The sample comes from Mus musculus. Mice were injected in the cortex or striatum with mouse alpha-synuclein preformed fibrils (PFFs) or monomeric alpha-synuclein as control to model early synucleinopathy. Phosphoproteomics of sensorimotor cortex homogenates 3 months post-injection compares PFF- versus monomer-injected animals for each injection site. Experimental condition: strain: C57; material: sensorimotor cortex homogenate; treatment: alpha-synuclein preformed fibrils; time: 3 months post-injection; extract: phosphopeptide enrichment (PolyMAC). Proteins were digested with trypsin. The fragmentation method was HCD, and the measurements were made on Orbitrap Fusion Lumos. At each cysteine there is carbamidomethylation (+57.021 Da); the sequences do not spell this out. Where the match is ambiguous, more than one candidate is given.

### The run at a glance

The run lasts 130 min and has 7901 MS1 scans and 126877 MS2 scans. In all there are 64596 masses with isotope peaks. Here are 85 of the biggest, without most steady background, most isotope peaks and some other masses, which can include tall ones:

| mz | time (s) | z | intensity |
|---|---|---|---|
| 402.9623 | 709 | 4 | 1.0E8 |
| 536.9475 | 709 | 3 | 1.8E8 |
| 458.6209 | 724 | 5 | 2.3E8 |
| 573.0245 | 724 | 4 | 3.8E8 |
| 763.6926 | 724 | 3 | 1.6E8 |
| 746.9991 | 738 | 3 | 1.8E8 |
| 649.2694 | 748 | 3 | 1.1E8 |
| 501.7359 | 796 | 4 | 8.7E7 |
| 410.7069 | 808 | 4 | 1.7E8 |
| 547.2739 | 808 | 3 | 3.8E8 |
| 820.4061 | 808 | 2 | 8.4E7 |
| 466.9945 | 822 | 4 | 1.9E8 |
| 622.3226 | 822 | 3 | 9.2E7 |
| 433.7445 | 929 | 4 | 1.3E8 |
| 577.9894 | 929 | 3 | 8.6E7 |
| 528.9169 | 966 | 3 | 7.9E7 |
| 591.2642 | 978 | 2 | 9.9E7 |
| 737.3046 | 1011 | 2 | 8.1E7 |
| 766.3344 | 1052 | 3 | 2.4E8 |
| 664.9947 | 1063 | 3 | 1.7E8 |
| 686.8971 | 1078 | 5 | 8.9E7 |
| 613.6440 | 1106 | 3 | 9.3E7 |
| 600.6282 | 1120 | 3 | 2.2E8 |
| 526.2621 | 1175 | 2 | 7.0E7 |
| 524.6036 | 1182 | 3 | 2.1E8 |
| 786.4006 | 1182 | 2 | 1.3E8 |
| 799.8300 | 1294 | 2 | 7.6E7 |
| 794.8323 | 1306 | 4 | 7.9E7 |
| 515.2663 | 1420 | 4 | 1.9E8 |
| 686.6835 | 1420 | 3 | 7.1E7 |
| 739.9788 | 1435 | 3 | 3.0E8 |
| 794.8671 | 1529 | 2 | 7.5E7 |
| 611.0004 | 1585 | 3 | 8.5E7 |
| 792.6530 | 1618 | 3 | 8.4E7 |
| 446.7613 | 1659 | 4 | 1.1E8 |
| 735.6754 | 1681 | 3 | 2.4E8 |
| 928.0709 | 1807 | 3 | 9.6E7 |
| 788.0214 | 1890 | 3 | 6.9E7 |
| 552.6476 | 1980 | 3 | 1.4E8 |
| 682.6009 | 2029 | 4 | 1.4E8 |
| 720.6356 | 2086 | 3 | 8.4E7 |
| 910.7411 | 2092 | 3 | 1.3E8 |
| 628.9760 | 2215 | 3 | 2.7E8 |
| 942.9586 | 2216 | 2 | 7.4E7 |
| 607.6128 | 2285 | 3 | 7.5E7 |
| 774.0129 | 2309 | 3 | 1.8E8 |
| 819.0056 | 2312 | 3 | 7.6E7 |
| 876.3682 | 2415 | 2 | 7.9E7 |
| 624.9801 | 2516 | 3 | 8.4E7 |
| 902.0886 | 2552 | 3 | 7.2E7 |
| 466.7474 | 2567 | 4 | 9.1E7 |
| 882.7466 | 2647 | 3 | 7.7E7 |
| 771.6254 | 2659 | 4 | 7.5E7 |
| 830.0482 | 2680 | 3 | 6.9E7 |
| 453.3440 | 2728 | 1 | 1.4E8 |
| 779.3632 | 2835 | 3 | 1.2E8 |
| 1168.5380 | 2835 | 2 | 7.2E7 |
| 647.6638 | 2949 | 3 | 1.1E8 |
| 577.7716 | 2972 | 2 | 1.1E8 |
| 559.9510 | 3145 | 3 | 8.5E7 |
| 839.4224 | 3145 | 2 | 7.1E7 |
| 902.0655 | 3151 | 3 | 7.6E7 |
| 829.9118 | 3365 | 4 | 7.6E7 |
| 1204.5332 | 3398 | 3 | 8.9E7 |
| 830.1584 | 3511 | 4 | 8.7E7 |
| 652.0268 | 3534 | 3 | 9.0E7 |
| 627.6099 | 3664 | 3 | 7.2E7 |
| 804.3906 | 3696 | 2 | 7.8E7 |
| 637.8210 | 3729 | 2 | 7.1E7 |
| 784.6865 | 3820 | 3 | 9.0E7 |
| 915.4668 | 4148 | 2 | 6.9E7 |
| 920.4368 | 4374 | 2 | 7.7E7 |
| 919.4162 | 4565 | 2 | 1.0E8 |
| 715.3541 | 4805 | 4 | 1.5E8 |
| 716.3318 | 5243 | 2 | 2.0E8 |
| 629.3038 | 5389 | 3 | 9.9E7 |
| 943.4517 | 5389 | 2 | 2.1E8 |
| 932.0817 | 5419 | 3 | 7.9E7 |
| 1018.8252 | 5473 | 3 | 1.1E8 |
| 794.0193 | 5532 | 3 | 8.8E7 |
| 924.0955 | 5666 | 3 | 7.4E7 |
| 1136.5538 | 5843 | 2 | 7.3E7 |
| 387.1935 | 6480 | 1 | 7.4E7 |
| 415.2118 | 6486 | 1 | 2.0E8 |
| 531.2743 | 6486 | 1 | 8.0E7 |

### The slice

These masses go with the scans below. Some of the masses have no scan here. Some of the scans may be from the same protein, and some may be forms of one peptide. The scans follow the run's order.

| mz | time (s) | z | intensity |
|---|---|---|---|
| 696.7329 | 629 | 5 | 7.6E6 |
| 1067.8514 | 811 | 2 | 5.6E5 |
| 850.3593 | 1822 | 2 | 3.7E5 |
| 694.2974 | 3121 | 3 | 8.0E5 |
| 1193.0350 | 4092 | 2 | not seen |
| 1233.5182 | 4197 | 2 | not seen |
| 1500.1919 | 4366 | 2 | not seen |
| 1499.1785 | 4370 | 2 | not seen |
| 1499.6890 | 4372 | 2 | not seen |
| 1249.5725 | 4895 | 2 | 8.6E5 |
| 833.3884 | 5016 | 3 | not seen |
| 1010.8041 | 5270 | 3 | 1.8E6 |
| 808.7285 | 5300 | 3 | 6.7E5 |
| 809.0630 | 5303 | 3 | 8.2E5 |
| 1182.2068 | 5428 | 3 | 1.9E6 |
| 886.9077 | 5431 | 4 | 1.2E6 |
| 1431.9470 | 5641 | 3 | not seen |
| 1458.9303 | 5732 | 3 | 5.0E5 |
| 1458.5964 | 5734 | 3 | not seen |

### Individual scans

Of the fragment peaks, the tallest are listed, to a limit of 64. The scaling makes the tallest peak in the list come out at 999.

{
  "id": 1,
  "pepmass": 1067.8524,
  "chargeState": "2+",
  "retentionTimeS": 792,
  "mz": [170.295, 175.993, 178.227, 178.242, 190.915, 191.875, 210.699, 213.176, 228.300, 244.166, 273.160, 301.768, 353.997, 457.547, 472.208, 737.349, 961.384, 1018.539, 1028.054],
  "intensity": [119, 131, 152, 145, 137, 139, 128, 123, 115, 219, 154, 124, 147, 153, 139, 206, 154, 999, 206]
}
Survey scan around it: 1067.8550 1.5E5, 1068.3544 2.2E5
Proposed peptide: AMGDEES[Phospho]GDSDGS[Phospho]PKTS[Phospho]PK
Estimated confidence: 25%
Also possible: AMGDEESGDS[Phospho]DGS[Phospho]PKTS[Phospho]PK (confidence 15%)
The doubt is over which residue is modified.
Protein: Disks large-associated protein 3 (Dlgap3, Q6PFD5), if the peptide is right
Peaks accounted for, taking the likeliest candidate:
  244.166 y2+
  737.349 y6+
  961.384 y8+

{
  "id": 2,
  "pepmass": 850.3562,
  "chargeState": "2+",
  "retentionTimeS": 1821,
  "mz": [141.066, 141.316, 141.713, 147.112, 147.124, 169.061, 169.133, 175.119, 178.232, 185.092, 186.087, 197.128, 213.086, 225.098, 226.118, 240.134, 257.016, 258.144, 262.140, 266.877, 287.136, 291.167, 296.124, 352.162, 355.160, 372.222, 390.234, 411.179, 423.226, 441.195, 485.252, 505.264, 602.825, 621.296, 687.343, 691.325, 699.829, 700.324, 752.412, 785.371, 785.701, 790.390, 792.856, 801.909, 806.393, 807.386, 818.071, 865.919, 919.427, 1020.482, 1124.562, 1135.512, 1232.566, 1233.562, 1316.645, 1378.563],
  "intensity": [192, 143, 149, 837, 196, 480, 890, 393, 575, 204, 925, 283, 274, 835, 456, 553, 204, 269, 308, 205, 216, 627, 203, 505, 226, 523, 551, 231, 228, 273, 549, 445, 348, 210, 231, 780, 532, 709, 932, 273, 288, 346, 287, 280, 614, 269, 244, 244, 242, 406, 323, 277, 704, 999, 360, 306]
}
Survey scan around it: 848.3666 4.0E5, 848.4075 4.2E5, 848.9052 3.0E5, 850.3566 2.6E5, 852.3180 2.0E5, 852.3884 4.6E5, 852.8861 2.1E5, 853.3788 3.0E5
Proposed peptide: GQTT[Phospho]PDTEVADDVGSK
Estimated confidence: 95%
Protein: Dystrophin related protein 2 (Drp2, B1AV35)
Peaks accounted for:
  147.112 y1+
  169.061 b2-NH3+
  186.087 b2+
  287.136 b3+
  291.167 y3+
  372.222 y4-H2O+
  390.234 y4+
  505.264 y5+
  691.325 y7+
  790.390 y8+
  919.427 y9+
  1020.482 y10+
  1135.512 y11+
  1232.566 y12+
  1233.562 y12+ M+1

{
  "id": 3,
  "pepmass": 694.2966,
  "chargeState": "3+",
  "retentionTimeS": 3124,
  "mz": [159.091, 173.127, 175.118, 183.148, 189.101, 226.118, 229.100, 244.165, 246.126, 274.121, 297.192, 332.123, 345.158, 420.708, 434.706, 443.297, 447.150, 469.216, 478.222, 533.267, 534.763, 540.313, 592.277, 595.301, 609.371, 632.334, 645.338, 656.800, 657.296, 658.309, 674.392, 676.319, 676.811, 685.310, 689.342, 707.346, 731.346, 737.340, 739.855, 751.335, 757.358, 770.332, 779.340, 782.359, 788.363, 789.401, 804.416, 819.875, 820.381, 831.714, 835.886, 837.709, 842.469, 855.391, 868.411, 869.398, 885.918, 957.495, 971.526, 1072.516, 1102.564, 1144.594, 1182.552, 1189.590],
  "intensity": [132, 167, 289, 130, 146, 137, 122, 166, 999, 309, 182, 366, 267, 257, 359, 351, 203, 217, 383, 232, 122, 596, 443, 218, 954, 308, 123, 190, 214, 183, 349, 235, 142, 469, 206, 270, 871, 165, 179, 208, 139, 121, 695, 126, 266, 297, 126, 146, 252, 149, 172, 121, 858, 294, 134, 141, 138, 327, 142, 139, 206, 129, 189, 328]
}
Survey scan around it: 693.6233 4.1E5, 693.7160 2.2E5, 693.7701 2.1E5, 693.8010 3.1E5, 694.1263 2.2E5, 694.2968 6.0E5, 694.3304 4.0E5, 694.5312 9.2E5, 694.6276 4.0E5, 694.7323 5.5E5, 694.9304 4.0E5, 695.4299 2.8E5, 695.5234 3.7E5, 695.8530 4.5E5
Proposed peptide: CLACTGMSMS[Phospho]LDGQSVKR
Estimated confidence: 70%
Also possible: CLACTGMSMSLDGQS[Phospho]VKR (confidence 25%)
The doubt is over which residue is modified.
Protein: Disks large-associated protein 3 (Dlgap3, Q6PFD5)
Peaks accounted for, taking the likeliest candidate:
  175.118 y1+
  246.126 a2+
  274.121 b2+
  345.158 b3+
  595.301 y11-H3PO4++
  674.392 y6+
  689.342 y13-H3PO4++
  739.855 y14-H3PO4++
  819.875 y15-H3PO4++
  820.381 y15-H3PO4++ M+1
  855.391 y16-H3PO4++
  971.526 y9-H3PO4+
  1102.564 y10-H3PO4+
  1182.552 y10-H2O+
  1189.590 y11-H3PO4+

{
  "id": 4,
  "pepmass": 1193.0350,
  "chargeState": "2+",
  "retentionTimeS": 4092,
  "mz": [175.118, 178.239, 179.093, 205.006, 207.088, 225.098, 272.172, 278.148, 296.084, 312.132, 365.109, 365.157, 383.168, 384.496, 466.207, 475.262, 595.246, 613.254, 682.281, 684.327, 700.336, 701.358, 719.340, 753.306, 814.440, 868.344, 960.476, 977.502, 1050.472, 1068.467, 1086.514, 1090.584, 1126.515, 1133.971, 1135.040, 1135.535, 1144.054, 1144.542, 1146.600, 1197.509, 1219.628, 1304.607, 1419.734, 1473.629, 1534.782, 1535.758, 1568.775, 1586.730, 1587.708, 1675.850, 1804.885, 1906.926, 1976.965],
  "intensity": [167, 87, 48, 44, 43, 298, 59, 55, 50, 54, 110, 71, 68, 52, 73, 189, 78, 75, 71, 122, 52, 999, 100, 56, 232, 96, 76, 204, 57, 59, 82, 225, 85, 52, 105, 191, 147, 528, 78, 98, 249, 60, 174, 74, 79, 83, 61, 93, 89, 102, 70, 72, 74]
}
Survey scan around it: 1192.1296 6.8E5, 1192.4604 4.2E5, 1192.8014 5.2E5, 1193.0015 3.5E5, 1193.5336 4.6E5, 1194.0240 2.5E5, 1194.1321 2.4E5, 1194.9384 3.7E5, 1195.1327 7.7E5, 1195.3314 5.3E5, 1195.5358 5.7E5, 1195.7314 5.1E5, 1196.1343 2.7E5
Proposed peptide: HSSATES[Phospho]ADSIEIYIPEAQTR
Estimated confidence: 90%
Also possible: HSSAT[Phospho]ESADSIEIYIPEAQTR (confidence 5%)
The doubt is over which residue is modified.
Protein: Disks large-associated protein 3 (Dlgap3, Q6PFD5)
Peaks accounted for, taking the likeliest candidate:
  175.118 y1+
  207.088 b2-H2O+
  225.098 b2+
  312.132 b3+
  365.157 b4-H2O+
  383.168 b4+
  466.207 b5-H2O+
  475.262 y4+
  595.246 b6-H2O+
  613.254 b6+
  682.281 b7-H3PO4+
  684.327 y6-NH3+
  701.358 y6+
  753.306 b8-H3PO4+
  814.440 y7+
  868.344 b9-H3PO4+
  960.476 y8-NH3+
  977.502 y8+
  1068.467 b11-H3PO4+
  1090.584 y9+
  1144.054 p-H3PO4++
  1197.509 b12-H3PO4+
  1219.628 y10+
  1419.734 y12+
  1473.629 b14-H3PO4+
  1534.782 y13+
  1586.730 b15-H3PO4+

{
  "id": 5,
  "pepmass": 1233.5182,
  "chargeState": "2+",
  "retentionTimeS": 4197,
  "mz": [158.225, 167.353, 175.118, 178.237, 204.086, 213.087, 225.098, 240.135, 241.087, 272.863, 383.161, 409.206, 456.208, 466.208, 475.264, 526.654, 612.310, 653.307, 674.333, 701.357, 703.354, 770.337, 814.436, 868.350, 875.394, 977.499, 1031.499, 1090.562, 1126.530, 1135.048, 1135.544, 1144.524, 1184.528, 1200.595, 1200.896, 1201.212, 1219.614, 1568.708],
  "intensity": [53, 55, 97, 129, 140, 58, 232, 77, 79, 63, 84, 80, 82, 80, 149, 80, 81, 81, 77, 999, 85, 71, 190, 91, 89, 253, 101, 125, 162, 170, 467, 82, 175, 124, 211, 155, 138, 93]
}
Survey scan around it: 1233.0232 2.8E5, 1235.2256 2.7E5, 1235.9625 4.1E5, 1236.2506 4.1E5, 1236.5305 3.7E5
Proposed peptide: HSSATES[Phospho]ADS[Phospho]IEIYIPEAQTR picked at isotope +1
Estimated confidence: 35%
Also possible: HSSAT[Phospho]ESADS[Phospho]IEIYIPEAQTR picked at isotope +1 (confidence 30%); HSS[Phospho]ATESADS[Phospho]IEIYIPEAQTR picked at isotope +1 (confidence 10%); HSSAT[Phospho]ES[Phospho]ADSIEIYIPEAQTR picked at isotope +1 (confidence 5%)
The doubt is over which residue is modified.
Protein: Disks large-associated protein 3 (Dlgap3, Q6PFD5)
Peaks accounted for, taking the likeliest candidate:
  175.118 y1+
  225.098 b2+
  383.161 b4+
  466.208 b5-H2O+
  475.264 y4+
  701.357 y6+
  814.436 y7+
  868.350 b9-H3PO4+
  977.499 y8+
  1090.562 y9+
  1219.614 y10+

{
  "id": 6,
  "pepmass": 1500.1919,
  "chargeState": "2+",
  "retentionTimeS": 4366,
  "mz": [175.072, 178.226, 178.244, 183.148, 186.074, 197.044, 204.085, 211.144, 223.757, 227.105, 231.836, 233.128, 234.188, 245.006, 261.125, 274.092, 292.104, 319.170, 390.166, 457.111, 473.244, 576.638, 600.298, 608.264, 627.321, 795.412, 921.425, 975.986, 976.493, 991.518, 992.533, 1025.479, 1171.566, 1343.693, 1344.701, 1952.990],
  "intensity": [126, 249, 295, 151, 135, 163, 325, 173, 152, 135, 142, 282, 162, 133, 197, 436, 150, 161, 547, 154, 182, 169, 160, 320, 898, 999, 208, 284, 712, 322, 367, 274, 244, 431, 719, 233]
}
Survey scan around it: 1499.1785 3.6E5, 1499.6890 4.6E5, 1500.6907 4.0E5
Proposed peptide: EGYPLPYEPPATDGS[Phospho]PGPTPVPAPGPGSGR picked at isotope +2
Estimated confidence: 50%
Also possible: EGYPLPYEPPAT[Phospho]DGSPGPTPVPAPGPGSGR picked at isotope +2 (confidence 5%)
The doubt is over which residue is modified.
Protein: Disks large-associated protein 3 (Dlgap3, Q6PFD5), if the peptide is right
Peaks accounted for, taking the likeliest candidate:
  319.170 y3+
  390.166 int(PYE)
  473.244 y5+
  600.298 int(PLPYE)
  627.321 y7+
  795.412 y9+
  975.986 y22-H3PO4++
  976.493 y22-H3PO4++ M+1
  991.518 y11+
  1343.693 y15+
  1344.701 y15+ M+1

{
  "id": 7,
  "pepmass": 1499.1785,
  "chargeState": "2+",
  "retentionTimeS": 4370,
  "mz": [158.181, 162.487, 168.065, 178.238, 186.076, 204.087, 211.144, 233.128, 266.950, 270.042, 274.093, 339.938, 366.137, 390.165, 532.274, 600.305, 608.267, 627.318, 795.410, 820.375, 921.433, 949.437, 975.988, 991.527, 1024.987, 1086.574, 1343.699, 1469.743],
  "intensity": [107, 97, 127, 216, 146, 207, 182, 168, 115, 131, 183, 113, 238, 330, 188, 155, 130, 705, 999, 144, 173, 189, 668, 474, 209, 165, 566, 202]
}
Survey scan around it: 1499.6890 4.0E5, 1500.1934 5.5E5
Proposed peptide: EGYPLPYEPPATDGS[Phospho]PGPTPVPAPGPGSGR
Estimated confidence: 60%
Protein: Disks large-associated protein 3 (Dlgap3, Q6PFD5), if the peptide is right
Peaks accounted for:
  211.144 int(PL)
  390.165 int(PYE)
  627.318 y7+
  795.410 y9+
  820.375 b7+
  921.433 a8+
  949.437 b8+
  975.988 y22-H3PO4++
  991.527 y11+
  1024.987 y22++
  1343.699 y15+
  1469.743 y17-H3PO4+

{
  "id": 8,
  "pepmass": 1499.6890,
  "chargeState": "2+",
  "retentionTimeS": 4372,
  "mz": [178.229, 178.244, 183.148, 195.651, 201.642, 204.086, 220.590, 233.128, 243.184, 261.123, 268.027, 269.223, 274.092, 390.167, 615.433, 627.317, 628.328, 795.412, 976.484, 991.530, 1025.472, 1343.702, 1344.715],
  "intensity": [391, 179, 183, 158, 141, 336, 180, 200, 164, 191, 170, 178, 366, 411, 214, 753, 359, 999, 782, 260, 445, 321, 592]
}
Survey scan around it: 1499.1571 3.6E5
Proposed peptide: EGYPLPYEPPATDGS[Phospho]PGPTPVPAPGPGSGR picked at isotope +1
Estimated confidence: 35%
Also possible: EGYPLPY[Phospho]EPPATDGSPGPTPVPAPGPGSGR picked at isotope +1 (confidence 10%); EGY[Phospho]PLPYEPPATDGSPGPTPVPAPGPGSGR picked at isotope +1 (confidence 10%); EGYPLPYEPPAT[Phospho]DGSPGPTPVPAPGPGSGR picked at isotope +1 (confidence 5%)
The doubt is over which residue is modified.
Protein: Disks large-associated protein 3 (Dlgap3, Q6PFD5), if the peptide is right
Peaks accounted for, taking the likeliest candidate:
  390.167 int(PYE)
  627.317 y7+
  795.412 y9+
  991.530 y11+
  1343.702 y15+
  1344.715 y15+ M+1

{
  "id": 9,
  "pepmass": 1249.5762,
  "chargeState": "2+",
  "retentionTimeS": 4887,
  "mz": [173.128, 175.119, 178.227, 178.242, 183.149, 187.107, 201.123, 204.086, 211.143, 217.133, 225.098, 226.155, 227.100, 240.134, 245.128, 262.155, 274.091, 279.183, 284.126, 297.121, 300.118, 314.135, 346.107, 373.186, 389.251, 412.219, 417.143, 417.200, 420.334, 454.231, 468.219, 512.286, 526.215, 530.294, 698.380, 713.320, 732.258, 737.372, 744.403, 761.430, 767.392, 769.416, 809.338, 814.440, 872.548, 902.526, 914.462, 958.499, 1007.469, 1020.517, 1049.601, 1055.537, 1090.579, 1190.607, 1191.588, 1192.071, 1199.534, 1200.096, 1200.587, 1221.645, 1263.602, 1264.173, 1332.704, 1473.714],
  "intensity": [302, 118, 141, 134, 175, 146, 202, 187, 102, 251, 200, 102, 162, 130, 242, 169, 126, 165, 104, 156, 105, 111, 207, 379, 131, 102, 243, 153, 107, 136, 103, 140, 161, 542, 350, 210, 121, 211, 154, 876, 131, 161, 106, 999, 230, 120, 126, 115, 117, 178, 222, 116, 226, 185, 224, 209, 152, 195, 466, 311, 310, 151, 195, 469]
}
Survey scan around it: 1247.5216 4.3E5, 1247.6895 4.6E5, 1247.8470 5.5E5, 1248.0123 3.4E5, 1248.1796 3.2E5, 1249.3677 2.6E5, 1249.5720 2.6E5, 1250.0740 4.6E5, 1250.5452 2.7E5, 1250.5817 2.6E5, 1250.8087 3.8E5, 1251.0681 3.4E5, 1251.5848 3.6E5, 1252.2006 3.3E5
Proposed peptide: HSS[Phospho]ATESADSIEIYIPEAQTRL
Estimated confidence: 30%
Also possible: HSSAT[Phospho]ESADSIEIYIPEAQTRL (confidence 10%); HSSATES[Phospho]ADSIEIYIPEAQTRL (confidence 10%)
The doubt is over which residue is modified.
Protein: Disks large-associated protein 3 (Dlgap3, Q6PFD5), if the peptide is right
Peaks accounted for, taking the likeliest candidate:
  225.098 b2+
  389.251 y3+
  814.440 y7+
  1090.579 y9+
  1200.587 p-H3PO4++
  1332.704 y11+

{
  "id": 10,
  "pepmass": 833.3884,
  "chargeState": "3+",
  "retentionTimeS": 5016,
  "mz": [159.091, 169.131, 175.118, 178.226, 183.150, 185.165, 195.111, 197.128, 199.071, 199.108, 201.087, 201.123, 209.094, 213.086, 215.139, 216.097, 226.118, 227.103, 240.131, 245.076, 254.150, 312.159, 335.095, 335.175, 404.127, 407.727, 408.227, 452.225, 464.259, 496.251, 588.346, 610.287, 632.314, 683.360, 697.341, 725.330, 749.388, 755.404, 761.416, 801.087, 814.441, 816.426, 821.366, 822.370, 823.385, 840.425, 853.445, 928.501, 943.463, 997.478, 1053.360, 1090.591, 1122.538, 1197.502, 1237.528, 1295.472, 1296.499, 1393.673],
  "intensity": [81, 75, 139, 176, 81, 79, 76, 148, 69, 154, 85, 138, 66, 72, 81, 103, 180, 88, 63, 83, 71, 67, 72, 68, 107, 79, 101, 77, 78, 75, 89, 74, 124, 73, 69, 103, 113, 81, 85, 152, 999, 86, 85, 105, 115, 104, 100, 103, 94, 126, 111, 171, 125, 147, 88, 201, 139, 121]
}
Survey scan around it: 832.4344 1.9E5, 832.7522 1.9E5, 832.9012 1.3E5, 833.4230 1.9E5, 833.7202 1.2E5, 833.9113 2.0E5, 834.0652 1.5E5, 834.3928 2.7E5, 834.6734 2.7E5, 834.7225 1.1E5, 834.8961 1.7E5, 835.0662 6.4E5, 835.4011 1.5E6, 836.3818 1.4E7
Proposed peptide: HS[Phospho]SATESADSIEIYIPEAQTRL
Estimated confidence: 25%
Also possible: HSS[Phospho]ATESADSIEIYIPEAQTRL (confidence 20%); HSSATES[Phospho]ADSIEIYIPEAQTRL (confidence 20%); HSSAT[Phospho]ESADSIEIYIPEAQTRL (confidence 15%)
The doubt is over which residue is modified.
Protein: Disks large-associated protein 3 (Dlgap3, Q6PFD5), if the peptide is right
Peaks accounted for, taking the likeliest candidate:
  407.727 y7++
  464.259 y8++
  588.346 y5+
  814.441 y7+
  1053.360 b10+
  1090.591 y9+
  1197.502 b12-H3PO4+
  1295.472 b12+

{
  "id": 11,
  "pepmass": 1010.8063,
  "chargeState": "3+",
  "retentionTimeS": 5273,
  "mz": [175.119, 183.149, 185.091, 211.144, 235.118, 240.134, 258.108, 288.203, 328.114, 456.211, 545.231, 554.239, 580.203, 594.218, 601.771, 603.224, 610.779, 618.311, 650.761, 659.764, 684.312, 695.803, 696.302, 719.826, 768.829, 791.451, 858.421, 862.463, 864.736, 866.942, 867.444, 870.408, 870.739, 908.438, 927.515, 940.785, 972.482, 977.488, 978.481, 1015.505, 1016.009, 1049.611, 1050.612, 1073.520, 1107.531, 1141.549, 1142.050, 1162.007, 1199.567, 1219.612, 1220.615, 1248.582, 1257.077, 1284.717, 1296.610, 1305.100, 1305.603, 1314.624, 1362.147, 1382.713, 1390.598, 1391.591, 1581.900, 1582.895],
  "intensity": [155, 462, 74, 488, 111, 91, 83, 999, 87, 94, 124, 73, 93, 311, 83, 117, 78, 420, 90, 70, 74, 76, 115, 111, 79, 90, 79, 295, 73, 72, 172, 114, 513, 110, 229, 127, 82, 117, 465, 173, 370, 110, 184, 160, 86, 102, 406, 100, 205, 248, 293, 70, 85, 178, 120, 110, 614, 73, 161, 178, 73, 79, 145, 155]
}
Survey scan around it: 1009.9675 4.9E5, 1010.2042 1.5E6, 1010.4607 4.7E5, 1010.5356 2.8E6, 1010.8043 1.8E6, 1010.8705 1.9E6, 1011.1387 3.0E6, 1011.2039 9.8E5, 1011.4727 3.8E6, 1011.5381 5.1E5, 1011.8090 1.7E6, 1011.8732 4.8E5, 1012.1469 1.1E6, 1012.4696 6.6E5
Proposed peptide: LPLPDDHDLS[Phospho]DRELDLEDSTALSDLR
Estimated confidence: 90%
Protein: a variant or close relative of Nesprin-1 (Syne1, Q6ZWR6)
Peaks accounted for:
  175.119 y1+
  183.149 a2+
  211.144 b2+
  288.203 y2+
  328.114 int(PDD)
  580.203 int(PDDHD)
  858.421 y15-NH3++
  862.463 y8+
  866.942 y15++
  977.488 y9+
  978.481 b17-H3PO4++
  1015.505 y18-H3PO4++
  1016.009 y18-H3PO4++ M+1
  1141.549 y20-H3PO4++
  1219.612 y11+
  1220.615 y11+ M+1
  1305.100 y23-H3PO4++

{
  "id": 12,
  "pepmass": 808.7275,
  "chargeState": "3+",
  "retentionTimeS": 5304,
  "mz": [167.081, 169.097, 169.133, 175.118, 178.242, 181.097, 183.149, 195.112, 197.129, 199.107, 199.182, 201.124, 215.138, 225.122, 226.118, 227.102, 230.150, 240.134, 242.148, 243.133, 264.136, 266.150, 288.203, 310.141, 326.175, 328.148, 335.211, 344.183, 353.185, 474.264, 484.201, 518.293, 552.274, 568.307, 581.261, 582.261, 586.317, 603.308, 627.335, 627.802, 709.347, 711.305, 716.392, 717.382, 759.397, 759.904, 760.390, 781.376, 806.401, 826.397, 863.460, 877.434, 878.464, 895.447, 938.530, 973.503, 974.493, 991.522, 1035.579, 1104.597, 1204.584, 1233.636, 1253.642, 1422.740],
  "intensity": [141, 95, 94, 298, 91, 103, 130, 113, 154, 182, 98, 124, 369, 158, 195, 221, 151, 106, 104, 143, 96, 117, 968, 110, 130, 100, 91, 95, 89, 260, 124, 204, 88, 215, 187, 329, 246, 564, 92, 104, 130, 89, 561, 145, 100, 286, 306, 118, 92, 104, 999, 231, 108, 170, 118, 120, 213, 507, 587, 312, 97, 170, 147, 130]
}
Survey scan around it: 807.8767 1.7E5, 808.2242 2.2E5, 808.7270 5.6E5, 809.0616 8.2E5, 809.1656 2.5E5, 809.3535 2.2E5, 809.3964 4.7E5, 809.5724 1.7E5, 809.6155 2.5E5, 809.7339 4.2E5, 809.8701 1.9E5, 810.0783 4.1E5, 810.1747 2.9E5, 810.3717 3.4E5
Proposed peptide: ELTKNPET[Phospho]PTELQFIEADLR
Estimated confidence: 95%
Protein: Nesprin-1 (Syne1, Q6ZWR6)
Peaks accounted for:
  175.118 y1+
  181.097 int(PT-H2O)
  199.107 int(PT)
  215.138 a2+
  225.122 b2-H2O+
  227.102 int(PE)
  230.150 int(TK)
  242.148 int(LQ)
  243.133 b2+
  288.203 y2+
  310.141 int(PTE-H2O)
  326.175 b3-H2O+
  328.148 int(PTE)
  344.183 b3+
  474.264 y4+
  568.307 b5-H2O+
  586.317 b5+
  603.308 y5+
  716.392 y6+
  863.460 y7+
  895.447 b8-H3PO4+
  973.503 y8-H2O+
  974.493 y8-NH3+
  991.522 y8+
  1104.597 y9+
  1233.636 y10+

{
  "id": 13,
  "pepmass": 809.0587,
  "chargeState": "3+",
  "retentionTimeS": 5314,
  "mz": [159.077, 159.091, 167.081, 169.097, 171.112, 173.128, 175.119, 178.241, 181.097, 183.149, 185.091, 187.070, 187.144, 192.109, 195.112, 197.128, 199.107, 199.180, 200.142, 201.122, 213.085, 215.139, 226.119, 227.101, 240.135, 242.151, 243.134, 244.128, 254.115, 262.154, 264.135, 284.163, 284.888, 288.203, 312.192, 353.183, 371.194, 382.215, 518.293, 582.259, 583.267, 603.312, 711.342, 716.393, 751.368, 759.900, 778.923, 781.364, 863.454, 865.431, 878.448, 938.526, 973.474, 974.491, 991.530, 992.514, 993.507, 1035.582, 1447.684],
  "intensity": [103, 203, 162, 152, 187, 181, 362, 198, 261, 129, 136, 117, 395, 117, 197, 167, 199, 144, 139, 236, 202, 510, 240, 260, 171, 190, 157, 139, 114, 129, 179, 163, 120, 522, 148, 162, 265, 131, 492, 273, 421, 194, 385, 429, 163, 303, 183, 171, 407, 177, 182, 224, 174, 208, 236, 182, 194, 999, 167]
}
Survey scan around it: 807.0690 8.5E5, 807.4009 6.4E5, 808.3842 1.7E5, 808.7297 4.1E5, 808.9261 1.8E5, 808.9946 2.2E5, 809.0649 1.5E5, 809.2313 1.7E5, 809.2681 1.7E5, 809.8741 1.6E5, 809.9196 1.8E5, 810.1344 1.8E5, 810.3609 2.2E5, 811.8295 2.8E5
Proposed peptide: ELTKNPET[Phospho]PTELQFIEADLR picked at isotope +1
Estimated confidence: 65%
Also possible: ELTKNPETPT[Phospho]ELQFIEADLR picked at isotope +1 (confidence 10%); ELT[Phospho]KNPETPTELQFIEADLR picked at isotope +1 (confidence 10%)
The doubt is over which residue is modified.
Protein: Nesprin-1 (Syne1, Q6ZWR6)
Peaks accounted for, taking the likeliest candidate:
  175.119 y1+
  215.139 a2+
  243.134 b2+
  288.203 y2+
  353.183 int(ELQ-H2O)
  371.194 int(ELQ)
  603.312 y5+
  716.393 y6+
  781.364 b13++
  863.454 y7+
  974.491 y8-NH3+
  991.530 y8+
  992.514 b9-H3PO4+

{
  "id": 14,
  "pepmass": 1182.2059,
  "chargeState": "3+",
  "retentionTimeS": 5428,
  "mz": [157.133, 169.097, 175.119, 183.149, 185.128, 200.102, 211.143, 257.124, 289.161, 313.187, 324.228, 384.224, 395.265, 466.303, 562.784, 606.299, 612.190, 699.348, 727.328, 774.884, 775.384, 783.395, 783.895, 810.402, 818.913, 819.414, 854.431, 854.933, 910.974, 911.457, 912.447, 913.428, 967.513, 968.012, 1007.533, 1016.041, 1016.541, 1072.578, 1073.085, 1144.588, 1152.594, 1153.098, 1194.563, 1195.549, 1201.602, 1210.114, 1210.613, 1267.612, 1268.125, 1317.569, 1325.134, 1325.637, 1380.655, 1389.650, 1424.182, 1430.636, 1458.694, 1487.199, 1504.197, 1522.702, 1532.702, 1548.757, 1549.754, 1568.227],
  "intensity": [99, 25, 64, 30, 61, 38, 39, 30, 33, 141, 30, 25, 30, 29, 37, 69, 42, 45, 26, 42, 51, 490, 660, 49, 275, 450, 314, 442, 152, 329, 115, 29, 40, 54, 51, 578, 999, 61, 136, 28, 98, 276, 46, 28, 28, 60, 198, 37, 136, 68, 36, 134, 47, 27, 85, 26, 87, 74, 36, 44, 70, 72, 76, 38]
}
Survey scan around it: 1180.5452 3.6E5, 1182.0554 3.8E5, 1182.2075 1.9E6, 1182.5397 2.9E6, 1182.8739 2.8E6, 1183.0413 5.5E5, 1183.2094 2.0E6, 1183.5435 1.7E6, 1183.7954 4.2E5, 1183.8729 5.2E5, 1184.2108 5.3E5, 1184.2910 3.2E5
Proposed peptide: AIQAGCS[Phospho]QDDDCLPLLAAPASVSGRPGSSFNFR
Estimated confidence: 98%
Protein: Disks large-associated protein 3 (Dlgap3, Q6PFD5)
Peaks accounted for:
  157.133 a2+
  175.119 y1+
  185.128 b2+
  257.124 int(QAG)
  313.187 b3+
  324.228 int(LPL)
  384.224 b4+
  395.265 int(PLLA)
  466.303 int(PLLAA)
  562.784 y10++
  606.299 y11++
  699.348 y13++
  774.884 y15-NH3++
  775.384 y15-NH3++ M+1
  783.395 y15++
  783.895 y15++ M+1
  810.402 y16-NH3++
  818.913 y16++
  819.414 y16++ M+1
  854.431 y17++
  854.933 y17++ M+1
  910.974 y18++
  967.513 y19++
  968.012 y19++ M+1
  1007.533 y20-NH3++
  1016.041 y20++
  1016.541 y20++ M+1
  1072.578 y21++
  1073.085 y21++ M+1
  1152.594 y22++
  1194.563 y11-NH3+
  1201.602 y23-NH3++
  1210.114 y23++
  1325.134 y25++
  1380.655 y13-NH3+
  1548.757 y15-NH3+
  1549.754 y15-NH3+ M+1

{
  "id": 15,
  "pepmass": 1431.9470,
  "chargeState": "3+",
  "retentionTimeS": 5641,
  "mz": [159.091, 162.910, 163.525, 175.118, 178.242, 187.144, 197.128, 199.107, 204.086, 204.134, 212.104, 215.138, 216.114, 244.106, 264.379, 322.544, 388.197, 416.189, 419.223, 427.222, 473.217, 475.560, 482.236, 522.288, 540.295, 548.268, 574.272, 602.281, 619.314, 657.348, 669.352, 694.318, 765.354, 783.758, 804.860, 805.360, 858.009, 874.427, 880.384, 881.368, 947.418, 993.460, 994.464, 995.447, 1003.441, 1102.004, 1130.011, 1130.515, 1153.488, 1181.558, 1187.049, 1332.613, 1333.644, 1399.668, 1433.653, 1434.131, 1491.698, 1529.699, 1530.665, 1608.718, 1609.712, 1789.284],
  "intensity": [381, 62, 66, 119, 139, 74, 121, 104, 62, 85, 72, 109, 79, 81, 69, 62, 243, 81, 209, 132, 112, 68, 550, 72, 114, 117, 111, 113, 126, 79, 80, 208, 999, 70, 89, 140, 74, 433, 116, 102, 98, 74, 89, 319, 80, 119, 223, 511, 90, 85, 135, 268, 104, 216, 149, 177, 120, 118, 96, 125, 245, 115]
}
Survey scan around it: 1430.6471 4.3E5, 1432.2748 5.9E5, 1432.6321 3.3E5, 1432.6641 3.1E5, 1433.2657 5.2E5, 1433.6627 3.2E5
Proposed peptide: ATGWWSSDDNLDS[Phospho]DSGFLGGRPPGEPGGPFCLDAPDGSYR picked at isotope +1
Estimated confidence: 30%
Also possible: ATGWWSSDDNLDSDS[Phospho]GFLGGRPPGEPGGPFCLDAPDGSYR picked at isotope +1 (confidence 25%); ATGWWS[Phospho]SDDNLDSDSGFLGGRPPGEPGGPFCLDAPDGSYR picked at isotope +1 (confidence 15%); ATGWWSS[Phospho]DDNLDSDSGFLGGRPPGEPGGPFCLDAPDGSYR picked at isotope +1 (confidence 15%)
The doubt is over which residue is modified.
Protein: Disks large-associated protein 3 (Dlgap3, Q6PFD5)
Peaks accounted for, taking the likeliest candidate:
  159.091 W immonium
  175.118 y1+
  212.104 b3-H2O+
  388.197 a4+
  416.189 b4+
  482.236 y4+
  602.281 b5+
  694.318 y6+
  765.354 y7+
  804.860 y15++
  805.360 y15++ M+1
  880.384 y8+
  993.460 y9+
  994.464 y9+ M+1
  1130.011 y22++
  1130.515 y22++ M+1
  1153.488 y10+
  1530.665 y29++
  1608.718 y15+
  1609.712 y15+ M+1

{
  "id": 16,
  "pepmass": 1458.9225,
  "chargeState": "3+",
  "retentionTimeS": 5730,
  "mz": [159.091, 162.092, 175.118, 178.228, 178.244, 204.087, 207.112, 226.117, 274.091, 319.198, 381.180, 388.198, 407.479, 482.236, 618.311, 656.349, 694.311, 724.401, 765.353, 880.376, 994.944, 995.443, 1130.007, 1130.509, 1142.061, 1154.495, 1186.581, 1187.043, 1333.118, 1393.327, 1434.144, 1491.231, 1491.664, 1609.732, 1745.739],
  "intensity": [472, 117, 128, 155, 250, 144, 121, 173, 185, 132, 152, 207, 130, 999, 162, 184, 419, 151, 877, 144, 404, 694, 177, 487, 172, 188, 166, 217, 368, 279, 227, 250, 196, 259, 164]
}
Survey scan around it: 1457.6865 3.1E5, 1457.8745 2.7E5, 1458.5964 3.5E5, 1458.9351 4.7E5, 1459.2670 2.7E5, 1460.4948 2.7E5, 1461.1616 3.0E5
Proposed peptide: ATGWWS[Phospho]SDDNLDS[Phospho]DSGFLGGRPPGEPGGPFCLDAPDGSYR picked at isotope +2
Estimated confidence: 10%
Also possible: ATGWWS[Phospho]SDDNLDSDS[Phospho]GFLGGRPPGEPGGPFCLDAPDGSYR picked at isotope +2 (confidence 10%); ATGWWSS[Phospho]DDNLDS[Phospho]DSGFLGGRPPGEPGGPFCLDAPDGSYR picked at isotope +2 (confidence 5%); ATGWWS[Phospho]S[Phospho]DDNLDSDSGFLGGRPPGEPGGPFCLDAPDGSYR picked at isotope +2 (confidence 5%)
The doubt is over which residue is modified.
Protein: Disks large-associated protein 3 (Dlgap3, Q6PFD5), if the peptide is right
Peaks accounted for, taking the likeliest candidate:
  159.091 W immonium
  175.118 y1+
  482.236 y4+
  694.311 y6+
  765.353 y7+
  880.376 y8+
  994.944 y19++
  995.443 y19++ M+1
  1130.007 y22++
  1130.509 y22++ M+1
  1186.581 y23++

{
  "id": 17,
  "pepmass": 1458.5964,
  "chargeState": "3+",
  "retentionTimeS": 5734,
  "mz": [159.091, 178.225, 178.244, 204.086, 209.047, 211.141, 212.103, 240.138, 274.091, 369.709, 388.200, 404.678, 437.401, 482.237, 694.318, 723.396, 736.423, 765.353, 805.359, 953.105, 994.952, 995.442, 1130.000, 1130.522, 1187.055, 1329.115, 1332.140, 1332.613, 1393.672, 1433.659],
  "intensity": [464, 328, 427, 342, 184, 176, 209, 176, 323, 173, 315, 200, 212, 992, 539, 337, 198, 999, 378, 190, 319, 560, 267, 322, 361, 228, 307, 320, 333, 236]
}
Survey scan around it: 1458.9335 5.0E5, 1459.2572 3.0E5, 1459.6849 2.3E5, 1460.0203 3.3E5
Proposed peptide: ATGWWS[Phospho]SDDNLDS[Phospho]DSGFLGGRPPGEPGGPFCLDAPDGSYR picked at isotope +1
Estimated confidence: 10%
Also possible: ATGWWS[Phospho]S[Phospho]DDNLDSDSGFLGGRPPGEPGGPFCLDAPDGSYR picked at isotope +1 (confidence 10%); ATGWWSS[Phospho]DDNLDS[Phospho]DSGFLGGRPPGEPGGPFCLDAPDGSYR picked at isotope +1 (confidence 5%); AT[Phospho]GWWS[Phospho]SDDNLDSDSGFLGGRPPGEPGGPFCLDAPDGSYR picked at isotope +1 (confidence 5%)
The doubt is over which residue is modified.
Protein: Disks large-associated protein 3 (Dlgap3, Q6PFD5), if the peptide is right
Peaks accounted for, taking the likeliest candidate:
  159.091 W immonium
  212.103 b3-H2O+
  482.237 y4+
  694.318 y6+
  765.353 y7+
  994.952 y19++
  1130.000 y22++
  1332.140 y26++

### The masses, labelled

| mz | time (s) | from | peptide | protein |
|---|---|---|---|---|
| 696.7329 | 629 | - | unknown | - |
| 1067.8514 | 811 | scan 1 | AMGDEES[Phospho]GDSDGS[Phospho]PKTS[Phospho]PK (only a guess) | Dlgap3, if the peptide is right |
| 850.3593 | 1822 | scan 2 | GQTT[Phospho]PDTEVADDVGSK | Drp2 |
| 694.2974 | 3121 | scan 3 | CLACTGMSMS[Phospho]LDGQSVKR (site uncertain) | Dlgap3 |
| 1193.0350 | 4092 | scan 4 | HSSATES[Phospho]ADSIEIYIPEAQTR (site uncertain) | Dlgap3 |
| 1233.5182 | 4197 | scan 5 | HSSATES[Phospho]ADS[Phospho]IEIYIPEAQTR picked at isotope +1 (site uncertain) | Dlgap3 |
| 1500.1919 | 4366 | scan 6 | EGYPLPYEPPATDGS[Phospho]PGPTPVPAPGPGSGR picked at isotope +2 (uncertain) | Dlgap3, if the peptide is right |
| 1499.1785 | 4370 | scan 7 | EGYPLPYEPPATDGS[Phospho]PGPTPVPAPGPGSGR (uncertain) | Dlgap3, if the peptide is right |
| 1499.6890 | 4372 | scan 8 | EGYPLPYEPPATDGS[Phospho]PGPTPVPAPGPGSGR picked at isotope +1 (only a guess) | Dlgap3, if the peptide is right |
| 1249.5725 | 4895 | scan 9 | HSS[Phospho]ATESADSIEIYIPEAQTRL (only a guess) | Dlgap3, if the peptide is right |
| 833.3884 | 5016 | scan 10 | HS[Phospho]SATESADSIEIYIPEAQTRL (only a guess) | Dlgap3, if the peptide is right |
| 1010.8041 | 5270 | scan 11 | LPLPDDHDLS[Phospho]DRELDLEDSTALSDLR | a variant or close relative of Syne1 |
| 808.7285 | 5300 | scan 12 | ELTKNPET[Phospho]PTELQFIEADLR | Syne1 |
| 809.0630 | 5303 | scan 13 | ELTKNPET[Phospho]PTELQFIEADLR picked at isotope +1 (site uncertain) | Syne1 |
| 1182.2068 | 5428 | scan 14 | AIQAGCS[Phospho]QDDDCLPLLAAPASVSGRPGSSFNFR | Dlgap3 |
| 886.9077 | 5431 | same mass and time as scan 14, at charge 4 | AIQAGCS[Phospho]QDDDCLPLLAAPASVSGRPGSSFNFR | Dlgap3 |
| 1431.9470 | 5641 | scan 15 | ATGWWSSDDNLDS[Phospho]DSGFLGGRPPGEPGGPFCLDAPDGSYR picked at isotope +1 (site uncertain) | Dlgap3 |
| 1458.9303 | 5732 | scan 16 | ATGWWS[Phospho]SDDNLDS[Phospho]DSGFLGGRPPGEPGGPFCLDAPDGSYR picked at isotope +2 (only a guess) | Dlgap3, if the peptide is right |
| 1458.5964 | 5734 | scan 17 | ATGWWS[Phospho]SDDNLDS[Phospho]DSGFLGGRPPGEPGGPFCLDAPDGSYR picked at isotope +1 (only a guess) | Dlgap3, if the peptide is right |

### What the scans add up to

- Scans 3, 4, 5, 14 and 15: 4 peptides of Disks large-associated protein 3 (Dlgap3, Q6PFD5). These scans cover residues 256-295, 310-327, 504-536 and 956-976 of its 977 residues. Scans 1, 6, 7, 8, 9, 10, 16 and 17 may belong here too.
- Scans 11, 12 and 13: 2 peptides of Nesprin-1 (Syne1, Q6ZWR6) or of its close relatives.